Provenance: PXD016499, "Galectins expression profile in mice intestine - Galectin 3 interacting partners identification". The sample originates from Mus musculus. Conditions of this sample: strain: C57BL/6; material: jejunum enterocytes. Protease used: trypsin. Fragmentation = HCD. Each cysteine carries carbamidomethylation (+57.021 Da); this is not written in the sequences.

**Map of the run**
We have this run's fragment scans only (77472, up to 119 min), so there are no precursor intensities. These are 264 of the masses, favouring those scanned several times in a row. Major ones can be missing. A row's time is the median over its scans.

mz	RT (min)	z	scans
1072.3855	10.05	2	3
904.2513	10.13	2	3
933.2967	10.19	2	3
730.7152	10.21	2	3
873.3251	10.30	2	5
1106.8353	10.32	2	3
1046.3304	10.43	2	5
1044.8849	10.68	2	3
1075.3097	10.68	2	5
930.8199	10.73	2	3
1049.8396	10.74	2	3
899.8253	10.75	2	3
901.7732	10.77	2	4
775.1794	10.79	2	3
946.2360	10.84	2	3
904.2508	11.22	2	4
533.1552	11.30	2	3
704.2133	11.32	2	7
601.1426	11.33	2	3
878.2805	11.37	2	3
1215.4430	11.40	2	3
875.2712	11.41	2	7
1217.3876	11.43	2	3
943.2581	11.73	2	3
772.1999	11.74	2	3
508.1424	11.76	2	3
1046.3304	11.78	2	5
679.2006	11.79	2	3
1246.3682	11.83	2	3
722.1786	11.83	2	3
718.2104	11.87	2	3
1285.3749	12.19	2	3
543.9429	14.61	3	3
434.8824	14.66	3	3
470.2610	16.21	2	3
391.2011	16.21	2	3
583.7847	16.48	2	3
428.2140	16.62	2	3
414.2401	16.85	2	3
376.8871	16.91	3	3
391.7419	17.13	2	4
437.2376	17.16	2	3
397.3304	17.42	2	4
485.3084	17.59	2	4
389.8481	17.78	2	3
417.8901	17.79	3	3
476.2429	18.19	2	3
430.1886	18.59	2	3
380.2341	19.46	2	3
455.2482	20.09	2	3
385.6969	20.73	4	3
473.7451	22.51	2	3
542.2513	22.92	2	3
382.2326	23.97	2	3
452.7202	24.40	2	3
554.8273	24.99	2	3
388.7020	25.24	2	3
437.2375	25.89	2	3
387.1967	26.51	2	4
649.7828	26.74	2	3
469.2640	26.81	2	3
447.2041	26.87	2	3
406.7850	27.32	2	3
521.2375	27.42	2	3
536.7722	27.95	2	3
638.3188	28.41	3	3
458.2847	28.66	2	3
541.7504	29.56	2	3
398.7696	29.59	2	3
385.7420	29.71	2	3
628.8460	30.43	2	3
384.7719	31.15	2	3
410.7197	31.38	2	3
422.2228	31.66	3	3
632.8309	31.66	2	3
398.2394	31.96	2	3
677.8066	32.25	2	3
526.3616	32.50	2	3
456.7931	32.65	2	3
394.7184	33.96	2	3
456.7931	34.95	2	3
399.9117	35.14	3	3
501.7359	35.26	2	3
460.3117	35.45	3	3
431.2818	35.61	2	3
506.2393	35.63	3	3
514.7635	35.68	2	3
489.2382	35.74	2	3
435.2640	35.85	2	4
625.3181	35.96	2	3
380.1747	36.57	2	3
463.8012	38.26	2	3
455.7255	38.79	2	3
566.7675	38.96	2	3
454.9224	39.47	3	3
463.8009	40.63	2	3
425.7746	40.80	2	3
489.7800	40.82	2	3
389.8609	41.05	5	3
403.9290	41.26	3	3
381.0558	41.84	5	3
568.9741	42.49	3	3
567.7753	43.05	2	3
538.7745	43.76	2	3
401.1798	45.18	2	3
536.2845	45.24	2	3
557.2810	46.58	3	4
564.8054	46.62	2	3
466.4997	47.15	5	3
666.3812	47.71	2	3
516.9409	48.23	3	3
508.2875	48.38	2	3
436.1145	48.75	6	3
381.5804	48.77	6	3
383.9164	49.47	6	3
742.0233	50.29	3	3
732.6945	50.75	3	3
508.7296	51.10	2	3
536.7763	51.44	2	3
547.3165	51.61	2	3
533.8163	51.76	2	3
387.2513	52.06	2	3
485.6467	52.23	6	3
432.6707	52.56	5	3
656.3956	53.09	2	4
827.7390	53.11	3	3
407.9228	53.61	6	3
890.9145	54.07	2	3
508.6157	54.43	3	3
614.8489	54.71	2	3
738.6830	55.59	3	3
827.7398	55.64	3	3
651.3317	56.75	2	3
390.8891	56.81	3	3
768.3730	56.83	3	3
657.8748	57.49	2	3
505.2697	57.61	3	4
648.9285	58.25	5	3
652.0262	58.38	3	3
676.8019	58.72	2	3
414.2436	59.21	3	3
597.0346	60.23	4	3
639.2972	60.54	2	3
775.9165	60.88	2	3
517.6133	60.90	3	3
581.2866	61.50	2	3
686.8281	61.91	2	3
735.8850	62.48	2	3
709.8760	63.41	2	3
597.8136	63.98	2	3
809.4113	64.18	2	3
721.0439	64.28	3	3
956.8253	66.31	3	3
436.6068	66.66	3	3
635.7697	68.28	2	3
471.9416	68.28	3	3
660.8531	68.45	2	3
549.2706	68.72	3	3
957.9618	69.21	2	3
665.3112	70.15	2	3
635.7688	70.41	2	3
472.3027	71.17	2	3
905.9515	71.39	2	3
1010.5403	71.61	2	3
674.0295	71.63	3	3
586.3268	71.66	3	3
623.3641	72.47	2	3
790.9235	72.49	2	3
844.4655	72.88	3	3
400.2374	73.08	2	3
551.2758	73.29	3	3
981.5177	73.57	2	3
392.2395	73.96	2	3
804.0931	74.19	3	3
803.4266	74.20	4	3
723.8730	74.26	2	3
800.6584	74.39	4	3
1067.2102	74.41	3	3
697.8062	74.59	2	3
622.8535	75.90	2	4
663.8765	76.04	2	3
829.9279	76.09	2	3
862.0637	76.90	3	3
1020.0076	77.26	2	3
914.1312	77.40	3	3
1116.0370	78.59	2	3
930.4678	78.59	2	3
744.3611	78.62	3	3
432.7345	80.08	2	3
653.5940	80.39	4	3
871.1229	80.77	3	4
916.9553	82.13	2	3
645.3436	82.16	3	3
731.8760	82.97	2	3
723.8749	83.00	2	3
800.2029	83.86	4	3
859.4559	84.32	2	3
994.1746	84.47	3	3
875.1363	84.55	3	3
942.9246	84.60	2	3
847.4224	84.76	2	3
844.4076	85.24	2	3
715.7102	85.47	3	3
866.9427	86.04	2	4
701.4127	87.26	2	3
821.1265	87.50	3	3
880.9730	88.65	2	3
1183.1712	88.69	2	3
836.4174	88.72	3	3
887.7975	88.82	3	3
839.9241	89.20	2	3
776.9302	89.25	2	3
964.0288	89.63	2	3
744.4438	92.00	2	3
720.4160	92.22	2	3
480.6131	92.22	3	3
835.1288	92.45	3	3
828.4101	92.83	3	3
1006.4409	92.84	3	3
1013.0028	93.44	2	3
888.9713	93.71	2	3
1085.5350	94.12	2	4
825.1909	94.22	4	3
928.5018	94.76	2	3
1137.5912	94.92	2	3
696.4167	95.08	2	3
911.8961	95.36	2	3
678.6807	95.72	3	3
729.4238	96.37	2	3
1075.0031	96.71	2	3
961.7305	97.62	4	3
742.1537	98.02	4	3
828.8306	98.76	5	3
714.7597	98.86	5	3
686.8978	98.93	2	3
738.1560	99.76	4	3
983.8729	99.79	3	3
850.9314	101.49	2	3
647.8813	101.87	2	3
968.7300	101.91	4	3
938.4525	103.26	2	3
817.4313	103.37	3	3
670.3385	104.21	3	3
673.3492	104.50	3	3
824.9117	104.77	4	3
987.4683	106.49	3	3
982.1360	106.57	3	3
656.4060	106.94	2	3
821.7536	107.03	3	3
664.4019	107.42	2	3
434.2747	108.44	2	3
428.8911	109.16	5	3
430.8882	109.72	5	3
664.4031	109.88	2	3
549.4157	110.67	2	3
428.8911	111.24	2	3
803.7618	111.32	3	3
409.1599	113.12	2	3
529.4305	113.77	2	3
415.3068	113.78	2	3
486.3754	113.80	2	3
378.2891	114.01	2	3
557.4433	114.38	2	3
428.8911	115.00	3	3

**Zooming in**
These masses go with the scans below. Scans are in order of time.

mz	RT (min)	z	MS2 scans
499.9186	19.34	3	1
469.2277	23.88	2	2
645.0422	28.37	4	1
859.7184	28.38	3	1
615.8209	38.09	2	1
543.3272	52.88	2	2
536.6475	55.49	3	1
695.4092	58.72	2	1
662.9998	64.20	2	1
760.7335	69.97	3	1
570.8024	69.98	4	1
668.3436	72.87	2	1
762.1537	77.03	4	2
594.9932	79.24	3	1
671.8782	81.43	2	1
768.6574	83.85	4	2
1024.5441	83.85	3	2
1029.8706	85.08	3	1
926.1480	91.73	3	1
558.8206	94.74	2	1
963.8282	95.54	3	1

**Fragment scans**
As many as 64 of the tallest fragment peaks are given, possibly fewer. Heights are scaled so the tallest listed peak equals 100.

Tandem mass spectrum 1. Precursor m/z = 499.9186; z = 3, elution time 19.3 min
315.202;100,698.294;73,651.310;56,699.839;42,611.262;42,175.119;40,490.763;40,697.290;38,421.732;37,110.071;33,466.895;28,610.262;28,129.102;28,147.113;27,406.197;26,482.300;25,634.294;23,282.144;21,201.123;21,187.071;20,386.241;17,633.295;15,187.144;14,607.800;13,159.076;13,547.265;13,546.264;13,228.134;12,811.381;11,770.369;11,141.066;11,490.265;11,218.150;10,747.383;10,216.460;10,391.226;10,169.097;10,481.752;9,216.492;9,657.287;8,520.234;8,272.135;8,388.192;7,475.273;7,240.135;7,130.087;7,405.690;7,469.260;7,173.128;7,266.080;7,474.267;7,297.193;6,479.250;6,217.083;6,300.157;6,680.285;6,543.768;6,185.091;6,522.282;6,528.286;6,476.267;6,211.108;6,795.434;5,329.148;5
Annotation:
| m/z | ion |
|---|---|
| 651.310 | y11 2+ |
| 699.839 | y12 2+ |
| 175.119 | y1 |
| 421.732 | y7 2+ |
| 466.895 | y12 3+ |
| 607.800 | y10 2+ |
| 479.250 | y8 2+ |
| 543.768 | y9 2+ |
| 528.286 | y4 |
Matches:
* VPSQEDSRAPQQR | 99%

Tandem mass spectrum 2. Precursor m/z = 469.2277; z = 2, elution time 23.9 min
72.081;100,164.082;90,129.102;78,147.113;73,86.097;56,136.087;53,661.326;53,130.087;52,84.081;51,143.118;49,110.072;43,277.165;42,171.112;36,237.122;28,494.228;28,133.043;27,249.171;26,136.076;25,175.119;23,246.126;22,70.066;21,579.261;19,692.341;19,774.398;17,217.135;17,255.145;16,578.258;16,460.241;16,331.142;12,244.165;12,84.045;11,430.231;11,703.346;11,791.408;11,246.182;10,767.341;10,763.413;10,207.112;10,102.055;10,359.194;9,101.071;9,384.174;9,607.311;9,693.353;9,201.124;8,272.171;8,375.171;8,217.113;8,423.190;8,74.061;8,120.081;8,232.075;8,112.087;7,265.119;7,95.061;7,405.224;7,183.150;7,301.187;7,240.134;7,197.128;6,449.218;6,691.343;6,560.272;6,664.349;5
Annotation:
| m/z | ion |
|---|---|
| 72.081 | V immonium |
| 129.102 | y1-H2O |
| 147.113 | y1 |
| 86.097 | L/I immonium |
| 130.087 | y1-NH3 |
| 84.081 | K-NH3 immonium |
| 143.118 | a2 |
| 171.112 | b2 |
| 494.228 | y4 |
| 133.043 | C(cam) immonium |
| 331.142 | b3 |
| 84.045 | E-H2O immonium |
| 430.231 | y4-CH4SO |
| 703.346 | y6-CH4SO |
| 767.341 | y6 |
| 102.055 | E immonium |
| 359.194 | y3-CH4SO |
| 384.174 | y6 2+ |
| 607.311 | y5 |
| 375.171 | y6-H2O 2+ |
| 423.190 | y3 |
Matches:
* VACIAM[Oxidation]EK | 99%

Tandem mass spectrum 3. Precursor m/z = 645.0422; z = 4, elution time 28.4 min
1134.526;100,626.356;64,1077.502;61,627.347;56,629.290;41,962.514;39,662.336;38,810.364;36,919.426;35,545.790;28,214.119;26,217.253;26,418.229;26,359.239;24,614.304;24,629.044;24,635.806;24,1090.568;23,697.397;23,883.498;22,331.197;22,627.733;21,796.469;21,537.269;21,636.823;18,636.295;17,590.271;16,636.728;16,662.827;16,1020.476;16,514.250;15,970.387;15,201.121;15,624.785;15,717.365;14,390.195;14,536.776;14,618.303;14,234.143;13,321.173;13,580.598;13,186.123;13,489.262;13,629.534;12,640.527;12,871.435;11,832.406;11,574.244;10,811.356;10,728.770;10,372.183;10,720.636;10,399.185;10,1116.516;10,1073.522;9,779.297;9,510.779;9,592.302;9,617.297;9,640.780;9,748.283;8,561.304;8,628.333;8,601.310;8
Annotation:
| m/z | ion |
|---|---|
| 626.356 | b6 |
| 629.290 | prec-CH4SO 4+ iso1 |
| 662.336 | b13 2+ |
| 810.364 | y8 |
| 418.229 | y4 |
| 629.044 | prec-CH4SO 4+ |
| 697.397 | b7 |
| 883.498 | b9 |
| 331.197 | y3 |
| 796.469 | b8 |
| 590.271 | y6 |
| 970.387 | y9 |
| 234.143 | y2 |
| 640.527 | prec-H2O 4+ |
| 728.770 | y13 2+ |
| 720.636 | b20 3+ |
| 779.297 | y14 2+ |
| 510.779 | b10 2+ |
| 640.780 | prec-NH3 4+ |
| 561.304 | b11 2+ |
Matches:
* AVGRLEAVSHTSDM[Oxidation]HCGYGDSPSK | 99%

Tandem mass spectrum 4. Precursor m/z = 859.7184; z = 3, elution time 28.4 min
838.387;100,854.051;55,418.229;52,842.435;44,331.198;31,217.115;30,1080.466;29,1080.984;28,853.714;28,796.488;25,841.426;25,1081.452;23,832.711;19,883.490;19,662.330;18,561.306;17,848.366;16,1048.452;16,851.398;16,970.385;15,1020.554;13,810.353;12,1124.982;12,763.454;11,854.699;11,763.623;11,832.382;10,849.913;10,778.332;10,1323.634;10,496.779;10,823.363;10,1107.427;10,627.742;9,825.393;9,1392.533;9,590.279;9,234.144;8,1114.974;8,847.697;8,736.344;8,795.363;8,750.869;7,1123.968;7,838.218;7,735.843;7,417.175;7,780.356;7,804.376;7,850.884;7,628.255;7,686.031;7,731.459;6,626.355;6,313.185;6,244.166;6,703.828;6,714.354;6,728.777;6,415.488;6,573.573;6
Same neutral mass as scan 3, in a different charge state and at about the same time. Recurring here: that scan's b13 2+, y2, y3, y4, y6, y8, y9 and y13 2+.
Annotation:
| m/z | ion |
|---|---|
| 854.051 | prec-NH3 3+ |
| 418.229 | y4 |
| 331.198 | y3 |
| 217.115 | y2-NH3 |
| 1080.466 | b20 2+ |
| 853.714 | prec-H2O 3+ |
| 883.490 | b9 |
| 662.330 | b13 2+ |
| 561.306 | b11 2+ |
| 970.385 | y9 |
| 1020.554 | b10 |
| 810.353 | y8 |
| 1323.634 | b13 |
| 1107.427 | y10 |
| 627.742 | y11 2+ |
| 1392.533 | y13-CH4SO |
| 590.279 | y6 |
| 234.144 | y2 |
| 1114.974 | b21-H2O 2+ |
| 736.344 | b14 2+ iso1 |
| 795.363 | b15-H2O 2+ |
| 1123.968 | b21 2+ |
| 735.843 | b14 2+ |
| 804.376 | b15 2+ |
| 626.355 | b6 |
| 313.185 | y3-H2O |
| 728.777 | y13 2+ |
Matches:
* AVGRLEAVSHTSDM[Oxidation]HCGYGDSPSK | 99%

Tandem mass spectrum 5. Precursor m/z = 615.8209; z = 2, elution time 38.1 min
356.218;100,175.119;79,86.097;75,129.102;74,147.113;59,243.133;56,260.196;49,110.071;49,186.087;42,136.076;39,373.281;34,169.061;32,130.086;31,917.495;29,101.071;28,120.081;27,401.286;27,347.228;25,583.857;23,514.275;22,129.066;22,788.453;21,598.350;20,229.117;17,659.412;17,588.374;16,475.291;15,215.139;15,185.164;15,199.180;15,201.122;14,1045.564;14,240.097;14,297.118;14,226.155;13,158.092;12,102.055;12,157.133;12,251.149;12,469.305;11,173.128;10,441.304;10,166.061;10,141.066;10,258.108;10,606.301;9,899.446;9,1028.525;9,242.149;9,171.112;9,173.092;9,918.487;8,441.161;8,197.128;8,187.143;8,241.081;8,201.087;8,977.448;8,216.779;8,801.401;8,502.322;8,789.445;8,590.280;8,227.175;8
Annotation:
| m/z | ion |
|---|---|
| 86.097 | L/I immonium |
| 129.102 | y1-H2O |
| 147.113 | y1 |
| 260.196 | y2 |
| 186.087 | b2 |
| 169.061 | b2-NH3 |
| 130.086 | y1-NH3 |
| 917.495 | y8 |
| 101.071 | Q immonium |
| 347.228 | y3 |
| 514.275 | y9-H2O 2+ |
| 788.453 | y7 |
| 659.412 | y6 |
| 588.374 | y5 |
| 475.291 | y4 |
| 1045.564 | y9 |
| 297.118 | b3-NH3 |
| 158.092 | a2 |
| 102.055 | E immonium |
| 1028.525 | y9-NH3 |
Matches:
* GQQEEALQSLK | 99%

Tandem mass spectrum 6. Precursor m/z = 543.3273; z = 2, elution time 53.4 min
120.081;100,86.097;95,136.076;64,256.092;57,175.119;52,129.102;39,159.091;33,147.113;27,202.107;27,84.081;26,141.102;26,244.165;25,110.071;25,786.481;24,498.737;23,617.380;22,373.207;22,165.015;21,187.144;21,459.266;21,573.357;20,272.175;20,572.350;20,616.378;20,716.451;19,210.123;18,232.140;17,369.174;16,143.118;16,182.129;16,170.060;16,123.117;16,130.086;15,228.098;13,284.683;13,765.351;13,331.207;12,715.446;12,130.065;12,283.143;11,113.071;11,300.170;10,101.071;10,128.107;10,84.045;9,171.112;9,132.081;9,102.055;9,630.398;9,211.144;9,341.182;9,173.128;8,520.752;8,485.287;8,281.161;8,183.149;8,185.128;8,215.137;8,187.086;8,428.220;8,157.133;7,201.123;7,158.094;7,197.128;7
Annotation: no assignments
Matches: not identified

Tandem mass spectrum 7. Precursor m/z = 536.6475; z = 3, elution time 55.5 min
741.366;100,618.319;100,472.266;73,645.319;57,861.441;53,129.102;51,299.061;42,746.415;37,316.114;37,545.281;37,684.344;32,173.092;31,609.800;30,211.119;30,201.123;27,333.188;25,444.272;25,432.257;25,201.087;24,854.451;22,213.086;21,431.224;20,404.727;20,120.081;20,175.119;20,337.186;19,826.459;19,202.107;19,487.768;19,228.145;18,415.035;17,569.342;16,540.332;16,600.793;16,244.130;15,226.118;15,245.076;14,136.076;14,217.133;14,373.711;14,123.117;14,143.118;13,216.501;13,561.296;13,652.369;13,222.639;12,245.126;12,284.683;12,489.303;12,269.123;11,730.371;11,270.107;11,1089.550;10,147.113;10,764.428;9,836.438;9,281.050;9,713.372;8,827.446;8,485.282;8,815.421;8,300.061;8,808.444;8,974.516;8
Annotation:
| m/z | ion |
|---|---|
| 129.102 | y1-H2O |
| 746.415 | y6-H2O |
| 120.081 | b2-NH3 2+ |
| 487.768 | b8-NH3 2+ |
| 569.342 | b5 |
| 373.711 | y6-H2O 2+ |
| 489.303 | y4 |
| 147.113 | y1 |
| 764.428 | y6 |
Matches:
* RVELAKFFQTQIK | 90%
Another precursor seems to contribute: ARPFPDGLAEDIDKGEVSAR/4 at m/z 536.53, with y1 175.119, b2 228.145, y3 333.188, y4 432.257, b4 472.266, y5 561.296, y6 618.319, b6 684.344, b7 741.366, b8 854.451, y8 861.441, y10 1089.550

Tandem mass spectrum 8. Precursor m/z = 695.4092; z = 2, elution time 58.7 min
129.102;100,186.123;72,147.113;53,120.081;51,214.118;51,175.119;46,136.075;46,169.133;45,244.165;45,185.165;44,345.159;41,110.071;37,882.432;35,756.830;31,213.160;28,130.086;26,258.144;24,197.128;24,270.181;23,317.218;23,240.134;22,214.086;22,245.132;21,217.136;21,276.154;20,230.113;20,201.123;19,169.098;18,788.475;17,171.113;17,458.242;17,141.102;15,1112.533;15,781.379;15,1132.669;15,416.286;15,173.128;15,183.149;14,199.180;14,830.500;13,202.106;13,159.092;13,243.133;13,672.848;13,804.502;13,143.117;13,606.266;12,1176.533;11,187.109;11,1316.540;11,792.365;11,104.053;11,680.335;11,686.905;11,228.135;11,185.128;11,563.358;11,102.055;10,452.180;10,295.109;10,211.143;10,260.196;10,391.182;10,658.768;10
Annotation:
| m/z | ion |
|---|---|
| 129.102 | y1-H2O |
| 147.113 | y1 |
| 120.081 | F immonium |
| 130.086 | y1-NH3 |
| 258.144 | b2 |
| 317.218 | y3 |
| 240.134 | b2-H2O |
| 1132.669 | y10 |
| 416.286 | y4 |
| 804.502 | y7 |
| 563.358 | y5 |
| 102.055 | E immonium |
| 260.196 | y2 |
Matches:
* KETNIQLFVGLK | 99%

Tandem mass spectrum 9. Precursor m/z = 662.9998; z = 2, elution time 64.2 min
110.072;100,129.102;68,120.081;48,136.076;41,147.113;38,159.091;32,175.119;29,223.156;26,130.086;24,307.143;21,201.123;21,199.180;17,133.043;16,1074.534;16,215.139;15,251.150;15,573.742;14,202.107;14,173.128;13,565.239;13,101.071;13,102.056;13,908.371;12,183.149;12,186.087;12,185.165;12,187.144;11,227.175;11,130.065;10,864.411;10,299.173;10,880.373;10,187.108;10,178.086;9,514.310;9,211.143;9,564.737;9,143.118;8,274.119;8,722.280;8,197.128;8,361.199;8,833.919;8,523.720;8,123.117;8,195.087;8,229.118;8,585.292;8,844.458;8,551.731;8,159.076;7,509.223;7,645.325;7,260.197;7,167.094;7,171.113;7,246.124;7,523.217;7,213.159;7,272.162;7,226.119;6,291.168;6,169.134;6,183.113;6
Annotation: no assignments
Matches: unidentified

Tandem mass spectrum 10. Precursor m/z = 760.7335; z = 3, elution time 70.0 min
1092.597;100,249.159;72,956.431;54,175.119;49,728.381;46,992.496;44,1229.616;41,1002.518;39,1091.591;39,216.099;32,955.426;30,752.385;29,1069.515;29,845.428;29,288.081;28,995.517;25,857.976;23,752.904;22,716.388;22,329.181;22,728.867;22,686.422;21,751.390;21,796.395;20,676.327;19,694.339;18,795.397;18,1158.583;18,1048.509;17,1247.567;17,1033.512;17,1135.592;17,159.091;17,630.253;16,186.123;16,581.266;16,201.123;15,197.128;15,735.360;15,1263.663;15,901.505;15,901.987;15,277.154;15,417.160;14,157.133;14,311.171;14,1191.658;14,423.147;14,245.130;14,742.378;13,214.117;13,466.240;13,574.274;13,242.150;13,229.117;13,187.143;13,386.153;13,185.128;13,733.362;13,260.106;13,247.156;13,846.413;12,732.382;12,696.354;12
Annotation:
| m/z | ion |
|---|---|
| 249.159 | a2 |
| 175.119 | y1 |
| 1002.518 | y17 2+ |
| 857.976 | y14 2+ |
| 752.904 | y12 2+ |
| 1135.592 | y9 |
| 1263.663 | y10 |
| 901.505 | y15 2+ |
| 277.154 | b2 |
Matches:
* YISDSPILQQFQHNIHLAR | 90%

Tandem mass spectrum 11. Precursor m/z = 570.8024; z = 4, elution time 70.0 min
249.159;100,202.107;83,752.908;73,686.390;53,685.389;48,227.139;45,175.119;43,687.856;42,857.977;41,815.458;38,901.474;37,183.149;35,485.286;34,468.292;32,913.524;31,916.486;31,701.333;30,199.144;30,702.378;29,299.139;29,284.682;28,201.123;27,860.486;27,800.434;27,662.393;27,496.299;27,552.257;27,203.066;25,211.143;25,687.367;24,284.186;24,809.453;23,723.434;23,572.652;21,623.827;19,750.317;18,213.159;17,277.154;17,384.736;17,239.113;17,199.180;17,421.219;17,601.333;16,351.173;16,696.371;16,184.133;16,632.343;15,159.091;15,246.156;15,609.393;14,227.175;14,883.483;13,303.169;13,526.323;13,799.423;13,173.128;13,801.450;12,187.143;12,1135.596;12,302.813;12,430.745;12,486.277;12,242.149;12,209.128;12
The same neutral mass as scan 10, in a different charge state and at about the same time. Recurring here: that scan's b2, y1, y9, y12 2+ and y14 2+.
Annotation:
| m/z | ion |
|---|---|
| 249.159 | a2 |
| 752.908 | y12 2+ |
| 175.119 | y1 |
| 687.856 | y11-NH3 2+ |
| 857.977 | y14 2+ |
| 860.486 | y7 |
| 496.299 | y4 |
| 809.453 | y13 2+ |
| 723.434 | y6 |
| 623.827 | y10-NH3 2+ |
| 277.154 | b2 |
| 601.333 | y15 3+ |
| 696.371 | y11 2+ |
| 632.343 | y10 2+ |
| 246.156 | y2 |
| 609.393 | y5 |
| 1135.596 | y9 |
| 430.745 | y7 2+ |
Matches:
* YISDSPILQQFQHNIHLAR | 99%

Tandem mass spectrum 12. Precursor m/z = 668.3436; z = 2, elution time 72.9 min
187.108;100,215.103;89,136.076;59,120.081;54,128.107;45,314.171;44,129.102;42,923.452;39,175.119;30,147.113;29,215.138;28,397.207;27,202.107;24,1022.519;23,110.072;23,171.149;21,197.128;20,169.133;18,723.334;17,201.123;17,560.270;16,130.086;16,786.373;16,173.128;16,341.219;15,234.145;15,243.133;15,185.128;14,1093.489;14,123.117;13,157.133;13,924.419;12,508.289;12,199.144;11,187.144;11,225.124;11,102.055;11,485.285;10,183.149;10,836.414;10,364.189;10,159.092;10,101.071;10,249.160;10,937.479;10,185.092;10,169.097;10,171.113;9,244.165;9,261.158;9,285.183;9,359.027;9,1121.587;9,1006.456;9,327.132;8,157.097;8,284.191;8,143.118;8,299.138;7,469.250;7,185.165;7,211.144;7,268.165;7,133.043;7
Annotation:
| m/z | ion |
|---|---|
| 187.108 | a2 |
| 215.103 | b2 |
| 136.076 | Y immonium |
| 314.171 | b3 |
| 129.102 | y1-H2O |
| 923.452 | y7 |
| 147.113 | y1 |
| 397.207 | y3 |
| 1022.519 | y8 |
| 171.149 | VV-CO internal |
| 723.334 | y5 |
| 201.123 | SL internal |
| 560.270 | y4 |
| 130.086 | y1-NH3 |
| 173.128 | SL-CO internal |
| 234.145 | y2 |
| 199.144 | VV internal |
| 836.414 | y6 |
| 364.189 | SLY internal |
| 1121.587 | y9 |
| 327.132 | YY internal |
| 299.138 | YY-CO internal |
Matches:
* DVVVSLYYYSK | 99%

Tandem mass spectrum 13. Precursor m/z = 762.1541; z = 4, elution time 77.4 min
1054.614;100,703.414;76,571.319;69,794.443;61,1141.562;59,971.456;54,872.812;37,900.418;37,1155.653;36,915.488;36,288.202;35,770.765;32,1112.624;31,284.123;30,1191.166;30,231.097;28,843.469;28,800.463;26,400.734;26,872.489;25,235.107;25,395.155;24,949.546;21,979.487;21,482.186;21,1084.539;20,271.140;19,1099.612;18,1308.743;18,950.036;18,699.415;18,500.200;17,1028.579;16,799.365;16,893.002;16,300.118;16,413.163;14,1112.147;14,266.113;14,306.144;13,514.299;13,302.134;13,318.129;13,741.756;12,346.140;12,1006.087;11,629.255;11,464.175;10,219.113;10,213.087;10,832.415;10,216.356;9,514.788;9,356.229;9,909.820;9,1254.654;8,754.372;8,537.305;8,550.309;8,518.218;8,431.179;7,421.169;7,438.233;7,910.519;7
Annotation:
| m/z | ion |
|---|---|
| 1054.614 | y19 2+ |
| 703.414 | y19 3+ |
| 571.319 | y5 |
| 794.443 | y22 3+ |
| 1155.653 | y21 2+ |
| 915.488 | y8 |
| 288.202 | y2 |
| 770.765 | y21 3+ |
| 284.123 | b3-H2O |
| 1191.166 | y22 2+ |
| 231.097 | TE internal |
| 843.469 | y23 3+ |
| 800.463 | y7 |
| 400.734 | y7 2+ |
| 872.489 | y24 3+ |
| 235.107 | SF internal |
| 949.546 | y17 2+ |
| 1099.612 | y10 |
| 699.415 | y6 |
| 500.200 | b5-H2O |
| 1028.579 | y9 |
| 893.002 | y16 2+ |
| 300.118 | SDP internal |
| 413.163 | b4-H2O |
| 306.144 | SFA internal |
| 514.299 | y4 |
| 302.134 | b3 |
| 318.129 | TES internal |
| 741.756 | y20 3+ |
| 1006.087 | y18 2+ |
| 219.113 | FA internal |
| 213.087 | DP internal |
| 514.788 | y9 2+ |
| 550.309 | y10 2+ |
| 518.218 | b5 |
| 431.179 | b4 |
| 421.169 | FASD internal |
Matches:
* EATESFASDPILYRPVAVALDTKGPEIR | 98%
Another precursor seems to contribute: VGNLGLATSFFNER/2 at m/z 762.89, with b3 271.140, y7 900.418, y8 971.456, y9 1084.539, y10 1141.562, y11 1254.654

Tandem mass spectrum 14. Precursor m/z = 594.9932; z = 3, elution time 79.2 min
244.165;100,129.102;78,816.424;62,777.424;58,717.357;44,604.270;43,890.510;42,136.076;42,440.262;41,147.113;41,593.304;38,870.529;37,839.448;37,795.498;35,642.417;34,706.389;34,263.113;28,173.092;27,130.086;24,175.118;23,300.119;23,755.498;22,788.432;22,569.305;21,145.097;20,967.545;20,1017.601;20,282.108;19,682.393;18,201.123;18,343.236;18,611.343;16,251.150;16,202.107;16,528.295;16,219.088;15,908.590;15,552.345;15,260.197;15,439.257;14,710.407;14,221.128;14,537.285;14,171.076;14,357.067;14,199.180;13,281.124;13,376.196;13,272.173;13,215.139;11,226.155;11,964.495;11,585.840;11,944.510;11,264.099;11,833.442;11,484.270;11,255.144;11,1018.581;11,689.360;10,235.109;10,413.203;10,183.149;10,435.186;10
Annotation:
| m/z | ion |
|---|---|
| 129.102 | y1-H2O |
| 816.424 | b6 |
| 717.357 | b5 |
| 604.270 | b4 |
| 136.076 | Y immonium |
| 147.113 | y1 |
| 839.448 | y7 |
| 130.086 | y1-NH3 |
| 788.432 | a6 |
| 967.545 | y8 |
| 611.343 | y5 |
| 260.197 | y2 |
| 710.407 | y6 |
| 537.285 | b8 2+ |
| 944.510 | b7 |
| 484.270 | y8 2+ |
| 689.360 | a5 |
Matches:
* [Delta:H(2)C(2)]-RYEEIVKEVSTYIK | 70%

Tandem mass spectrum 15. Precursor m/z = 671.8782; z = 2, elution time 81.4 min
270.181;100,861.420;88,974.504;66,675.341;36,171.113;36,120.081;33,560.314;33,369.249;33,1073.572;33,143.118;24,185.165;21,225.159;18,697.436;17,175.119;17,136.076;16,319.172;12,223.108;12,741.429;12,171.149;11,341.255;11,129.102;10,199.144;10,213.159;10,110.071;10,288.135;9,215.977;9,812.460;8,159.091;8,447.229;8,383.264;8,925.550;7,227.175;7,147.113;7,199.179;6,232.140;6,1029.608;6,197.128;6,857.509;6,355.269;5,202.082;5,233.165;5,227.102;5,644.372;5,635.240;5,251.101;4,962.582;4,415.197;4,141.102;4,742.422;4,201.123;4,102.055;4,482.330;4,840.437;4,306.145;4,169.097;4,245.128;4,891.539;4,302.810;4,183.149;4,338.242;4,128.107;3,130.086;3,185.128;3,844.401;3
Annotation:
| m/z | ion |
|---|---|
| 270.181 | b3 |
| 861.420 | y7 |
| 974.504 | y8 |
| 675.341 | y6 |
| 171.113 | b2 |
| 560.314 | y5 |
| 369.249 | b4 |
| 1073.572 | y9 |
| 143.118 | a2 |
| 185.165 | LV-CO internal |
| 175.119 | y1 |
| 319.172 | y3 |
| 171.149 | VV-CO internal |
| 341.255 | a4 |
| 199.144 | VV internal |
| 213.159 | LV internal |
| 159.091 | W immonium |
| 447.229 | y4 |
| 415.197 | IWD internal |
| 482.330 | b5 |
| 844.401 | y7-NH3 |
Matches:
* GLVVIWDLQGSR | 99%

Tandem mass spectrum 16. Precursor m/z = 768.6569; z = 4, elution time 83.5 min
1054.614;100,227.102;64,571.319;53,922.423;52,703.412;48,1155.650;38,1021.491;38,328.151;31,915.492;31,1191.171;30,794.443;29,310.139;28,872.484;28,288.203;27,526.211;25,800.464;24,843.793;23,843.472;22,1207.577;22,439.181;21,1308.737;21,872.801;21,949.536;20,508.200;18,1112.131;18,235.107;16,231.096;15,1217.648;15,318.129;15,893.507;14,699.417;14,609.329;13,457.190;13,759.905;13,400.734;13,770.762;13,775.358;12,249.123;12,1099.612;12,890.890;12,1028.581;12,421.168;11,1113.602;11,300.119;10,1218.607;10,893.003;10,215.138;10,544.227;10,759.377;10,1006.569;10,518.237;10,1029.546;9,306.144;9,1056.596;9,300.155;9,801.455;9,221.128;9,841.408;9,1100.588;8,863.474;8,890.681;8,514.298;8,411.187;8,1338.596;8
Relative to scan 13, the neutral mass is about 26.01 Da heavier. Shared peaks include scan 13's y19 2+, y19 3+, y21 2+, y21 3+, y22 2+, y22 3+, y23 3+ and y24 3+. Shifted by that mass: that scan's b3 to 328.151, b4 to 457.190, b5 to 544.227.
Annotation:
| m/z | ion |
|---|---|
| 1054.614 | y19 2+ |
| 227.102 | b2 |
| 571.319 | y5 |
| 703.412 | y19 3+ |
| 1155.650 | y21 2+ |
| 328.151 | b3 |
| 915.492 | y8 |
| 1191.171 | y22 2+ |
| 794.443 | y22 3+ |
| 310.139 | b3-H2O |
| 872.484 | y24 3+ |
| 288.203 | y2 |
| 526.211 | b5-H2O |
| 800.464 | y7 |
| 843.472 | y23 3+ |
| 439.181 | b4-H2O |
| 949.536 | y17 2+ |
| 1112.131 | y20 2+ |
| 235.107 | SF internal |
| 231.096 | TE internal |
| 318.129 | TES internal |
| 893.507 | y16 2+ iso1 |
| 699.417 | y6 |
| 457.190 | b4 |
| 400.734 | y7 2+ |
| 770.762 | y21 3+ |
| 1099.612 | y10 |
| 1028.581 | y9 |
| 300.119 | SDP internal |
| 893.003 | y16 2+ |
| 544.227 | b5 |
| 306.144 | SFA internal |
| 300.155 | a3 |
| 514.298 | y4 |
Matches:
* [Delta:H(2)C(2)]-EATESFASDPILYRPVAVALDTKGPEIR | 90%

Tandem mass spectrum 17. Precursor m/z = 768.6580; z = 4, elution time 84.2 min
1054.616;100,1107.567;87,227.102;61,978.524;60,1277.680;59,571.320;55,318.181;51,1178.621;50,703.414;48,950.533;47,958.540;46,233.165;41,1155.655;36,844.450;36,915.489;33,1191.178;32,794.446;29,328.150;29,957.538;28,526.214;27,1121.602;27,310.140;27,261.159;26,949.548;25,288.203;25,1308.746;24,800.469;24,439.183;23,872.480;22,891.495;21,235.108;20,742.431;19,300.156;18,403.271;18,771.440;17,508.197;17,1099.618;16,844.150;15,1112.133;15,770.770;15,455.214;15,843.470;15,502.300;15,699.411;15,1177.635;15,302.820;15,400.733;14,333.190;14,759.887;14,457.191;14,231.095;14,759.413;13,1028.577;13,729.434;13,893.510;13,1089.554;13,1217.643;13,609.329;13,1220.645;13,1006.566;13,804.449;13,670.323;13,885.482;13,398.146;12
Same precursor as scan 16. Shared peaks include scan 16's y19 3+, y20 2+, y21 2+, y21 3+, y22 2+, y22 3+, y23 3+ and y24 3+.
Annotation:
| m/z | ion |
|---|---|
| 1054.616 | y19 2+ |
| 227.102 | b2 |
| 571.320 | y5 |
| 703.414 | y19 3+ |
| 1155.655 | y21 2+ |
| 915.489 | y8 |
| 1191.178 | y22 2+ |
| 794.446 | y22 3+ |
| 328.150 | b3 |
| 526.214 | b5-H2O |
| 310.140 | b3-H2O |
| 949.548 | y17 2+ |
| 288.203 | y2 |
| 800.469 | y7 |
| 439.183 | b4-H2O |
| 872.480 | y24 3+ |
| 235.108 | SF internal |
| 300.156 | a3 |
| 1099.618 | y10 |
| 1112.133 | y20 2+ |
| 770.770 | y21 3+ |
| 843.470 | y23 3+ |
| 699.411 | y6 |
| 400.733 | y7 2+ |
| 457.191 | b4 |
| 1028.577 | y9 |
Matches:
* [Delta:H(2)C(2)]-EATESFASDPILYRPVAVALDTKGPEIR | 90%

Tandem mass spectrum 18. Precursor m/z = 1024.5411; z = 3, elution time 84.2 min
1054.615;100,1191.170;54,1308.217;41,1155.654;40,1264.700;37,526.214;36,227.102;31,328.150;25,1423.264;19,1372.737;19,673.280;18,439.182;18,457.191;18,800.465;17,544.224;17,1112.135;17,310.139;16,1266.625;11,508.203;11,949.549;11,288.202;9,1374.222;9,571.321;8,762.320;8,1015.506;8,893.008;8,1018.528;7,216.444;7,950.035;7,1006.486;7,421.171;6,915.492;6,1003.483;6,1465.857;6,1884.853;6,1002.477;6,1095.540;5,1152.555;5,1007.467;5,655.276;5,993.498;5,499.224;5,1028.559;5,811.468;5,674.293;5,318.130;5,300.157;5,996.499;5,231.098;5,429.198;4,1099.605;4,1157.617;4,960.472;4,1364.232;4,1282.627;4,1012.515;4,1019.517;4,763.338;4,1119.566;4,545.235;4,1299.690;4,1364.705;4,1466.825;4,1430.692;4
The same neutral mass as scan 17, in a different charge state and at about the same time. Shared peaks include that scan's y8, y9, y10, y17 2+, y19 2+, y20 2+, y21 2+ and y22 2+.
Annotation:
| m/z | ion |
|---|---|
| 1054.615 | y19 2+ |
| 1191.170 | y22 2+ |
| 1308.217 | y24 2+ |
| 1155.654 | y21 2+ |
| 1264.700 | y23 2+ |
| 526.214 | b5-H2O |
| 227.102 | b2 |
| 328.150 | b3 |
| 1423.264 | y26 2+ |
| 1372.737 | y25 2+ |
| 673.280 | b6-H2O |
| 439.182 | b4-H2O |
| 457.191 | b4 |
| 800.465 | y7 |
| 544.224 | b5 |
| 1112.135 | y20 2+ |
| 310.139 | b3-H2O |
| 949.549 | y17 2+ |
| 288.202 | y2 |
| 571.321 | y5 |
| 762.320 | b7 |
| 893.008 | y16 2+ |
| 1018.528 | prec-H2O 3+ |
| 421.171 | FASD internal |
| 915.492 | y8 |
| 1465.857 | y14 |
| 1028.559 | y9 |
| 811.468 | y15 2+ |
| 318.130 | TES internal |
| 300.157 | a3 |
| 231.098 | TE internal |
| 429.198 | a4 |
| 1099.605 | y10 |
| 1364.232 | y25-NH3 2+ |
| 1299.690 | y24-NH3 2+ |
Matches:
* [Delta:H(2)C(2)]-EATESFASDPILYRPVAVALDTKGPEIR | 90%

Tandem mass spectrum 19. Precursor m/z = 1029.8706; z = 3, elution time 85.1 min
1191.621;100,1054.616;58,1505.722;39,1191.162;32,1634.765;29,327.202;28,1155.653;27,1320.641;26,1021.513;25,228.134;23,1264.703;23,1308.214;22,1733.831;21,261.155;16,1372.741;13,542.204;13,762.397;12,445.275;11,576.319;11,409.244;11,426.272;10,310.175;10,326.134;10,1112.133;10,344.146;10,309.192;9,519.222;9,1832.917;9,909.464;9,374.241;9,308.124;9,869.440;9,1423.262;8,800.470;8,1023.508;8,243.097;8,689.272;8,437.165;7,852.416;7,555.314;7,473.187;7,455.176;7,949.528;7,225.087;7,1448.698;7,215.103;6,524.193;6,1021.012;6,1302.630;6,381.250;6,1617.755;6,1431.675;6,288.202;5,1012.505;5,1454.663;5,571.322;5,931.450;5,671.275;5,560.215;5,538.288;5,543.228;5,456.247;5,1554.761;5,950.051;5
Annotation:
| m/z | ion |
|---|---|
| 1054.616 | y19 2+ |
| 1191.162 | y22 2+ |
| 1155.653 | y21 2+ |
| 1021.513 | b19-H2O 2+ |
| 1264.703 | y23 2+ |
| 1308.214 | y24 2+ |
| 1372.741 | y25 2+ |
| 542.204 | b5-H2O |
| 326.134 | b3-H2O |
| 1112.133 | y20 2+ |
| 344.146 | b3 |
| 1423.262 | y26 2+ |
| 800.470 | y7 |
| 243.097 | b2 |
| 689.272 | b6-H2O |
| 473.187 | b4 |
| 455.176 | b4-H2O |
| 225.087 | b2-H2O |
| 215.103 | a2 |
| 288.202 | y2 |
| 571.322 | y5 |
| 560.215 | b5 |
Matches:
* [Acetyl]-EATESFASDPILYRPVAVALDTKGPEIR | 35%

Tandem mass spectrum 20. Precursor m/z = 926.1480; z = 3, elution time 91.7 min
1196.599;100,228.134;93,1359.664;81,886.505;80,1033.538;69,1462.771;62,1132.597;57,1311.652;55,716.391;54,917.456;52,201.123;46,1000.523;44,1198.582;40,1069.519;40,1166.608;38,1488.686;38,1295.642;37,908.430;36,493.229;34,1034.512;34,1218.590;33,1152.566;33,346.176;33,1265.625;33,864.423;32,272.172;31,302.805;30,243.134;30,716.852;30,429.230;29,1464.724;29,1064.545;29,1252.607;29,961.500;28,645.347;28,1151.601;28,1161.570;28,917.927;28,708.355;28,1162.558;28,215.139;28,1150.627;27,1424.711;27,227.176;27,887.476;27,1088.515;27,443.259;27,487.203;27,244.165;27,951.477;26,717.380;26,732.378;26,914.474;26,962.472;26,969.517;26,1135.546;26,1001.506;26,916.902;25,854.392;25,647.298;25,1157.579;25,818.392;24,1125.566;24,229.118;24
Annotation:
| m/z | ion |
|---|---|
| 228.134 | b2 |
| 1462.771 | y13 |
| 1166.608 | b21 2+ |
| 1295.642 | b11-H2O |
| 1152.566 | y20-NH3 2+ |
| 1265.625 | y22-H2O 2+ |
| 1252.607 | y11 |
| 1125.566 | y19 2+ |
Matches:
* VQINAICSQWLPISHAVLAMVCHK at M+1 | 40%

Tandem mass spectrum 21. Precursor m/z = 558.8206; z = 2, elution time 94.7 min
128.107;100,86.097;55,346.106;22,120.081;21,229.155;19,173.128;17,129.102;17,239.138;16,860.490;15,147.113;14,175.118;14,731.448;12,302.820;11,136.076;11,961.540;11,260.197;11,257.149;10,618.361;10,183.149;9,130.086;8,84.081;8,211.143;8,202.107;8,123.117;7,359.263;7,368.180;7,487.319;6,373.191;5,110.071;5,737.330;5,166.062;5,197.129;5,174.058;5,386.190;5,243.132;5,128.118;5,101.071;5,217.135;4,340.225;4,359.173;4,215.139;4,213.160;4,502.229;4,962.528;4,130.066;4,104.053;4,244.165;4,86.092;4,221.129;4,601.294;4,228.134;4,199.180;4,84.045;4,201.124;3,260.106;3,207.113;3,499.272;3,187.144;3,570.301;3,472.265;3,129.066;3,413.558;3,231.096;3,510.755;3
Annotation:
| m/z | ion |
|---|---|
| 128.107 | a1 |
| 86.097 | L/I immonium |
| 229.155 | a2 |
| 129.102 | y1-H2O |
| 239.138 | b2-H2O |
| 860.490 | y7 |
| 147.113 | y1 |
| 731.448 | y6 |
| 961.540 | y8 |
| 260.197 | y2 |
| 257.149 | b2 |
| 618.361 | y5 |
| 130.086 | y1-NH3 |
| 84.081 | K-NH3 immonium |
| 359.263 | y3 |
| 368.180 | b3-H2O |
| 487.319 | y4 |
| 373.191 | LMQ internal |
| 386.190 | b3 |
| 243.132 | EL internal |
| 101.071 | Q immonium |
| 359.173 | MQV internal |
| 215.139 | EL-CO internal |
| 213.160 | VL internal |
| 502.229 | ELMQ internal |
| 104.053 | M immonium |
| 244.165 | y4 2+ |
| 228.134 | QV internal |
| 84.045 | E-H2O immonium |
| 260.106 | MQ internal |
| 499.272 | b4 |
| 472.265 | y8-H2O 2+ |
| 231.096 | TE internal |
Matches:
* [Acetyl]-ITELMQVLK | 90%

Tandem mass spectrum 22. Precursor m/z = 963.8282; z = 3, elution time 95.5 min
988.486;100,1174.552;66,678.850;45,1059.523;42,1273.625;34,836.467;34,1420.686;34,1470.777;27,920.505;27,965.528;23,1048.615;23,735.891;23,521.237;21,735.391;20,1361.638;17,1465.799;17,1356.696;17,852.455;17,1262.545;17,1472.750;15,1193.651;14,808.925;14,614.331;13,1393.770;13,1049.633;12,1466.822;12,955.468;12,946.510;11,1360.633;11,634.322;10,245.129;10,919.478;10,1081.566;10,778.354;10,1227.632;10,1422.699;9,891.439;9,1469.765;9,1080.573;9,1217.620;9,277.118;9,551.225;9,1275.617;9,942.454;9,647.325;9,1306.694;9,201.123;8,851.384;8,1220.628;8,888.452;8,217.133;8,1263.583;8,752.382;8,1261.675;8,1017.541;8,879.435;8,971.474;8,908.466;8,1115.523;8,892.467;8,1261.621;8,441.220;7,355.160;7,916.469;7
Annotation:
| m/z | ion |
|---|---|
| 988.486 | y8 |
| 1174.552 | y10 |
| 678.850 | b12 2+ |
| 1059.523 | y9 |
| 1273.625 | y11 |
| 836.467 | b8 |
| 1420.686 | y12 |
| 735.891 | b13 2+ iso1 |
| 521.237 | PFFE internal |
| 735.391 | b13 2+ |
| 1356.696 | b12 |
| 808.925 | b14 2+ |
| 614.331 | b11 2+ |
| 634.322 | PFFEI internal |
| 245.129 | y2-NH3 |
| 778.354 | y6 |
| 1227.632 | b11 |
| 891.439 | y7 |
| 1469.765 | b13 |
| 1080.573 | b10 |
| 277.118 | FE internal |
| 551.225 | y4 |
| 971.474 | y8-NH3 |
Matches:
* KIHESAGLPFFEIFVDAPLNICESR | 99%

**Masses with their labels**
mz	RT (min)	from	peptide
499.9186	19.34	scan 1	VPSQEDSRAPQQR
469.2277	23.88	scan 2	VACIAM[Oxidation]EK
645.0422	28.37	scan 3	AVGRLEAVSHTSDM[Oxidation]HCGYGDSPSK
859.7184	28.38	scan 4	AVGRLEAVSHTSDM[Oxidation]HCGYGDSPSK
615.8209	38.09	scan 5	GQQEEALQSLK
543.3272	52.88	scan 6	unlabelled
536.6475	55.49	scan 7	RVELAKFFQTQIK
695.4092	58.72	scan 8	KETNIQLFVGLK
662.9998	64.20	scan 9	unlabelled
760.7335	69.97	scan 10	YISDSPILQQFQHNIHLAR
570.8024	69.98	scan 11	YISDSPILQQFQHNIHLAR
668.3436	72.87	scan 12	DVVVSLYYYSK
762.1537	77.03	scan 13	EATESFASDPILYRPVAVALDTKGPEIR
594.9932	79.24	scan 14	[Delta:H(2)C(2)]-RYEEIVKEVSTYIK (uncertain)
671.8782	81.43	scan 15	GLVVIWDLQGSR
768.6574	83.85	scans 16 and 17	[Delta:H(2)C(2)]-EATESFASDPILYRPVAVALDTKGPEIR
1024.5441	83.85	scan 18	[Delta:H(2)C(2)]-EATESFASDPILYRPVAVALDTKGPEIR
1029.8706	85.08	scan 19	[Acetyl]-EATESFASDPILYRPVAVALDTKGPEIR (only a guess)
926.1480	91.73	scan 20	VQINAICSQWLPISHAVLAMVCHK at M+1 (only a guess)
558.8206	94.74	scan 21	[Acetyl]-ITELMQVLK
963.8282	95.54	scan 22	KIHESAGLPFFEIFVDAPLNICESR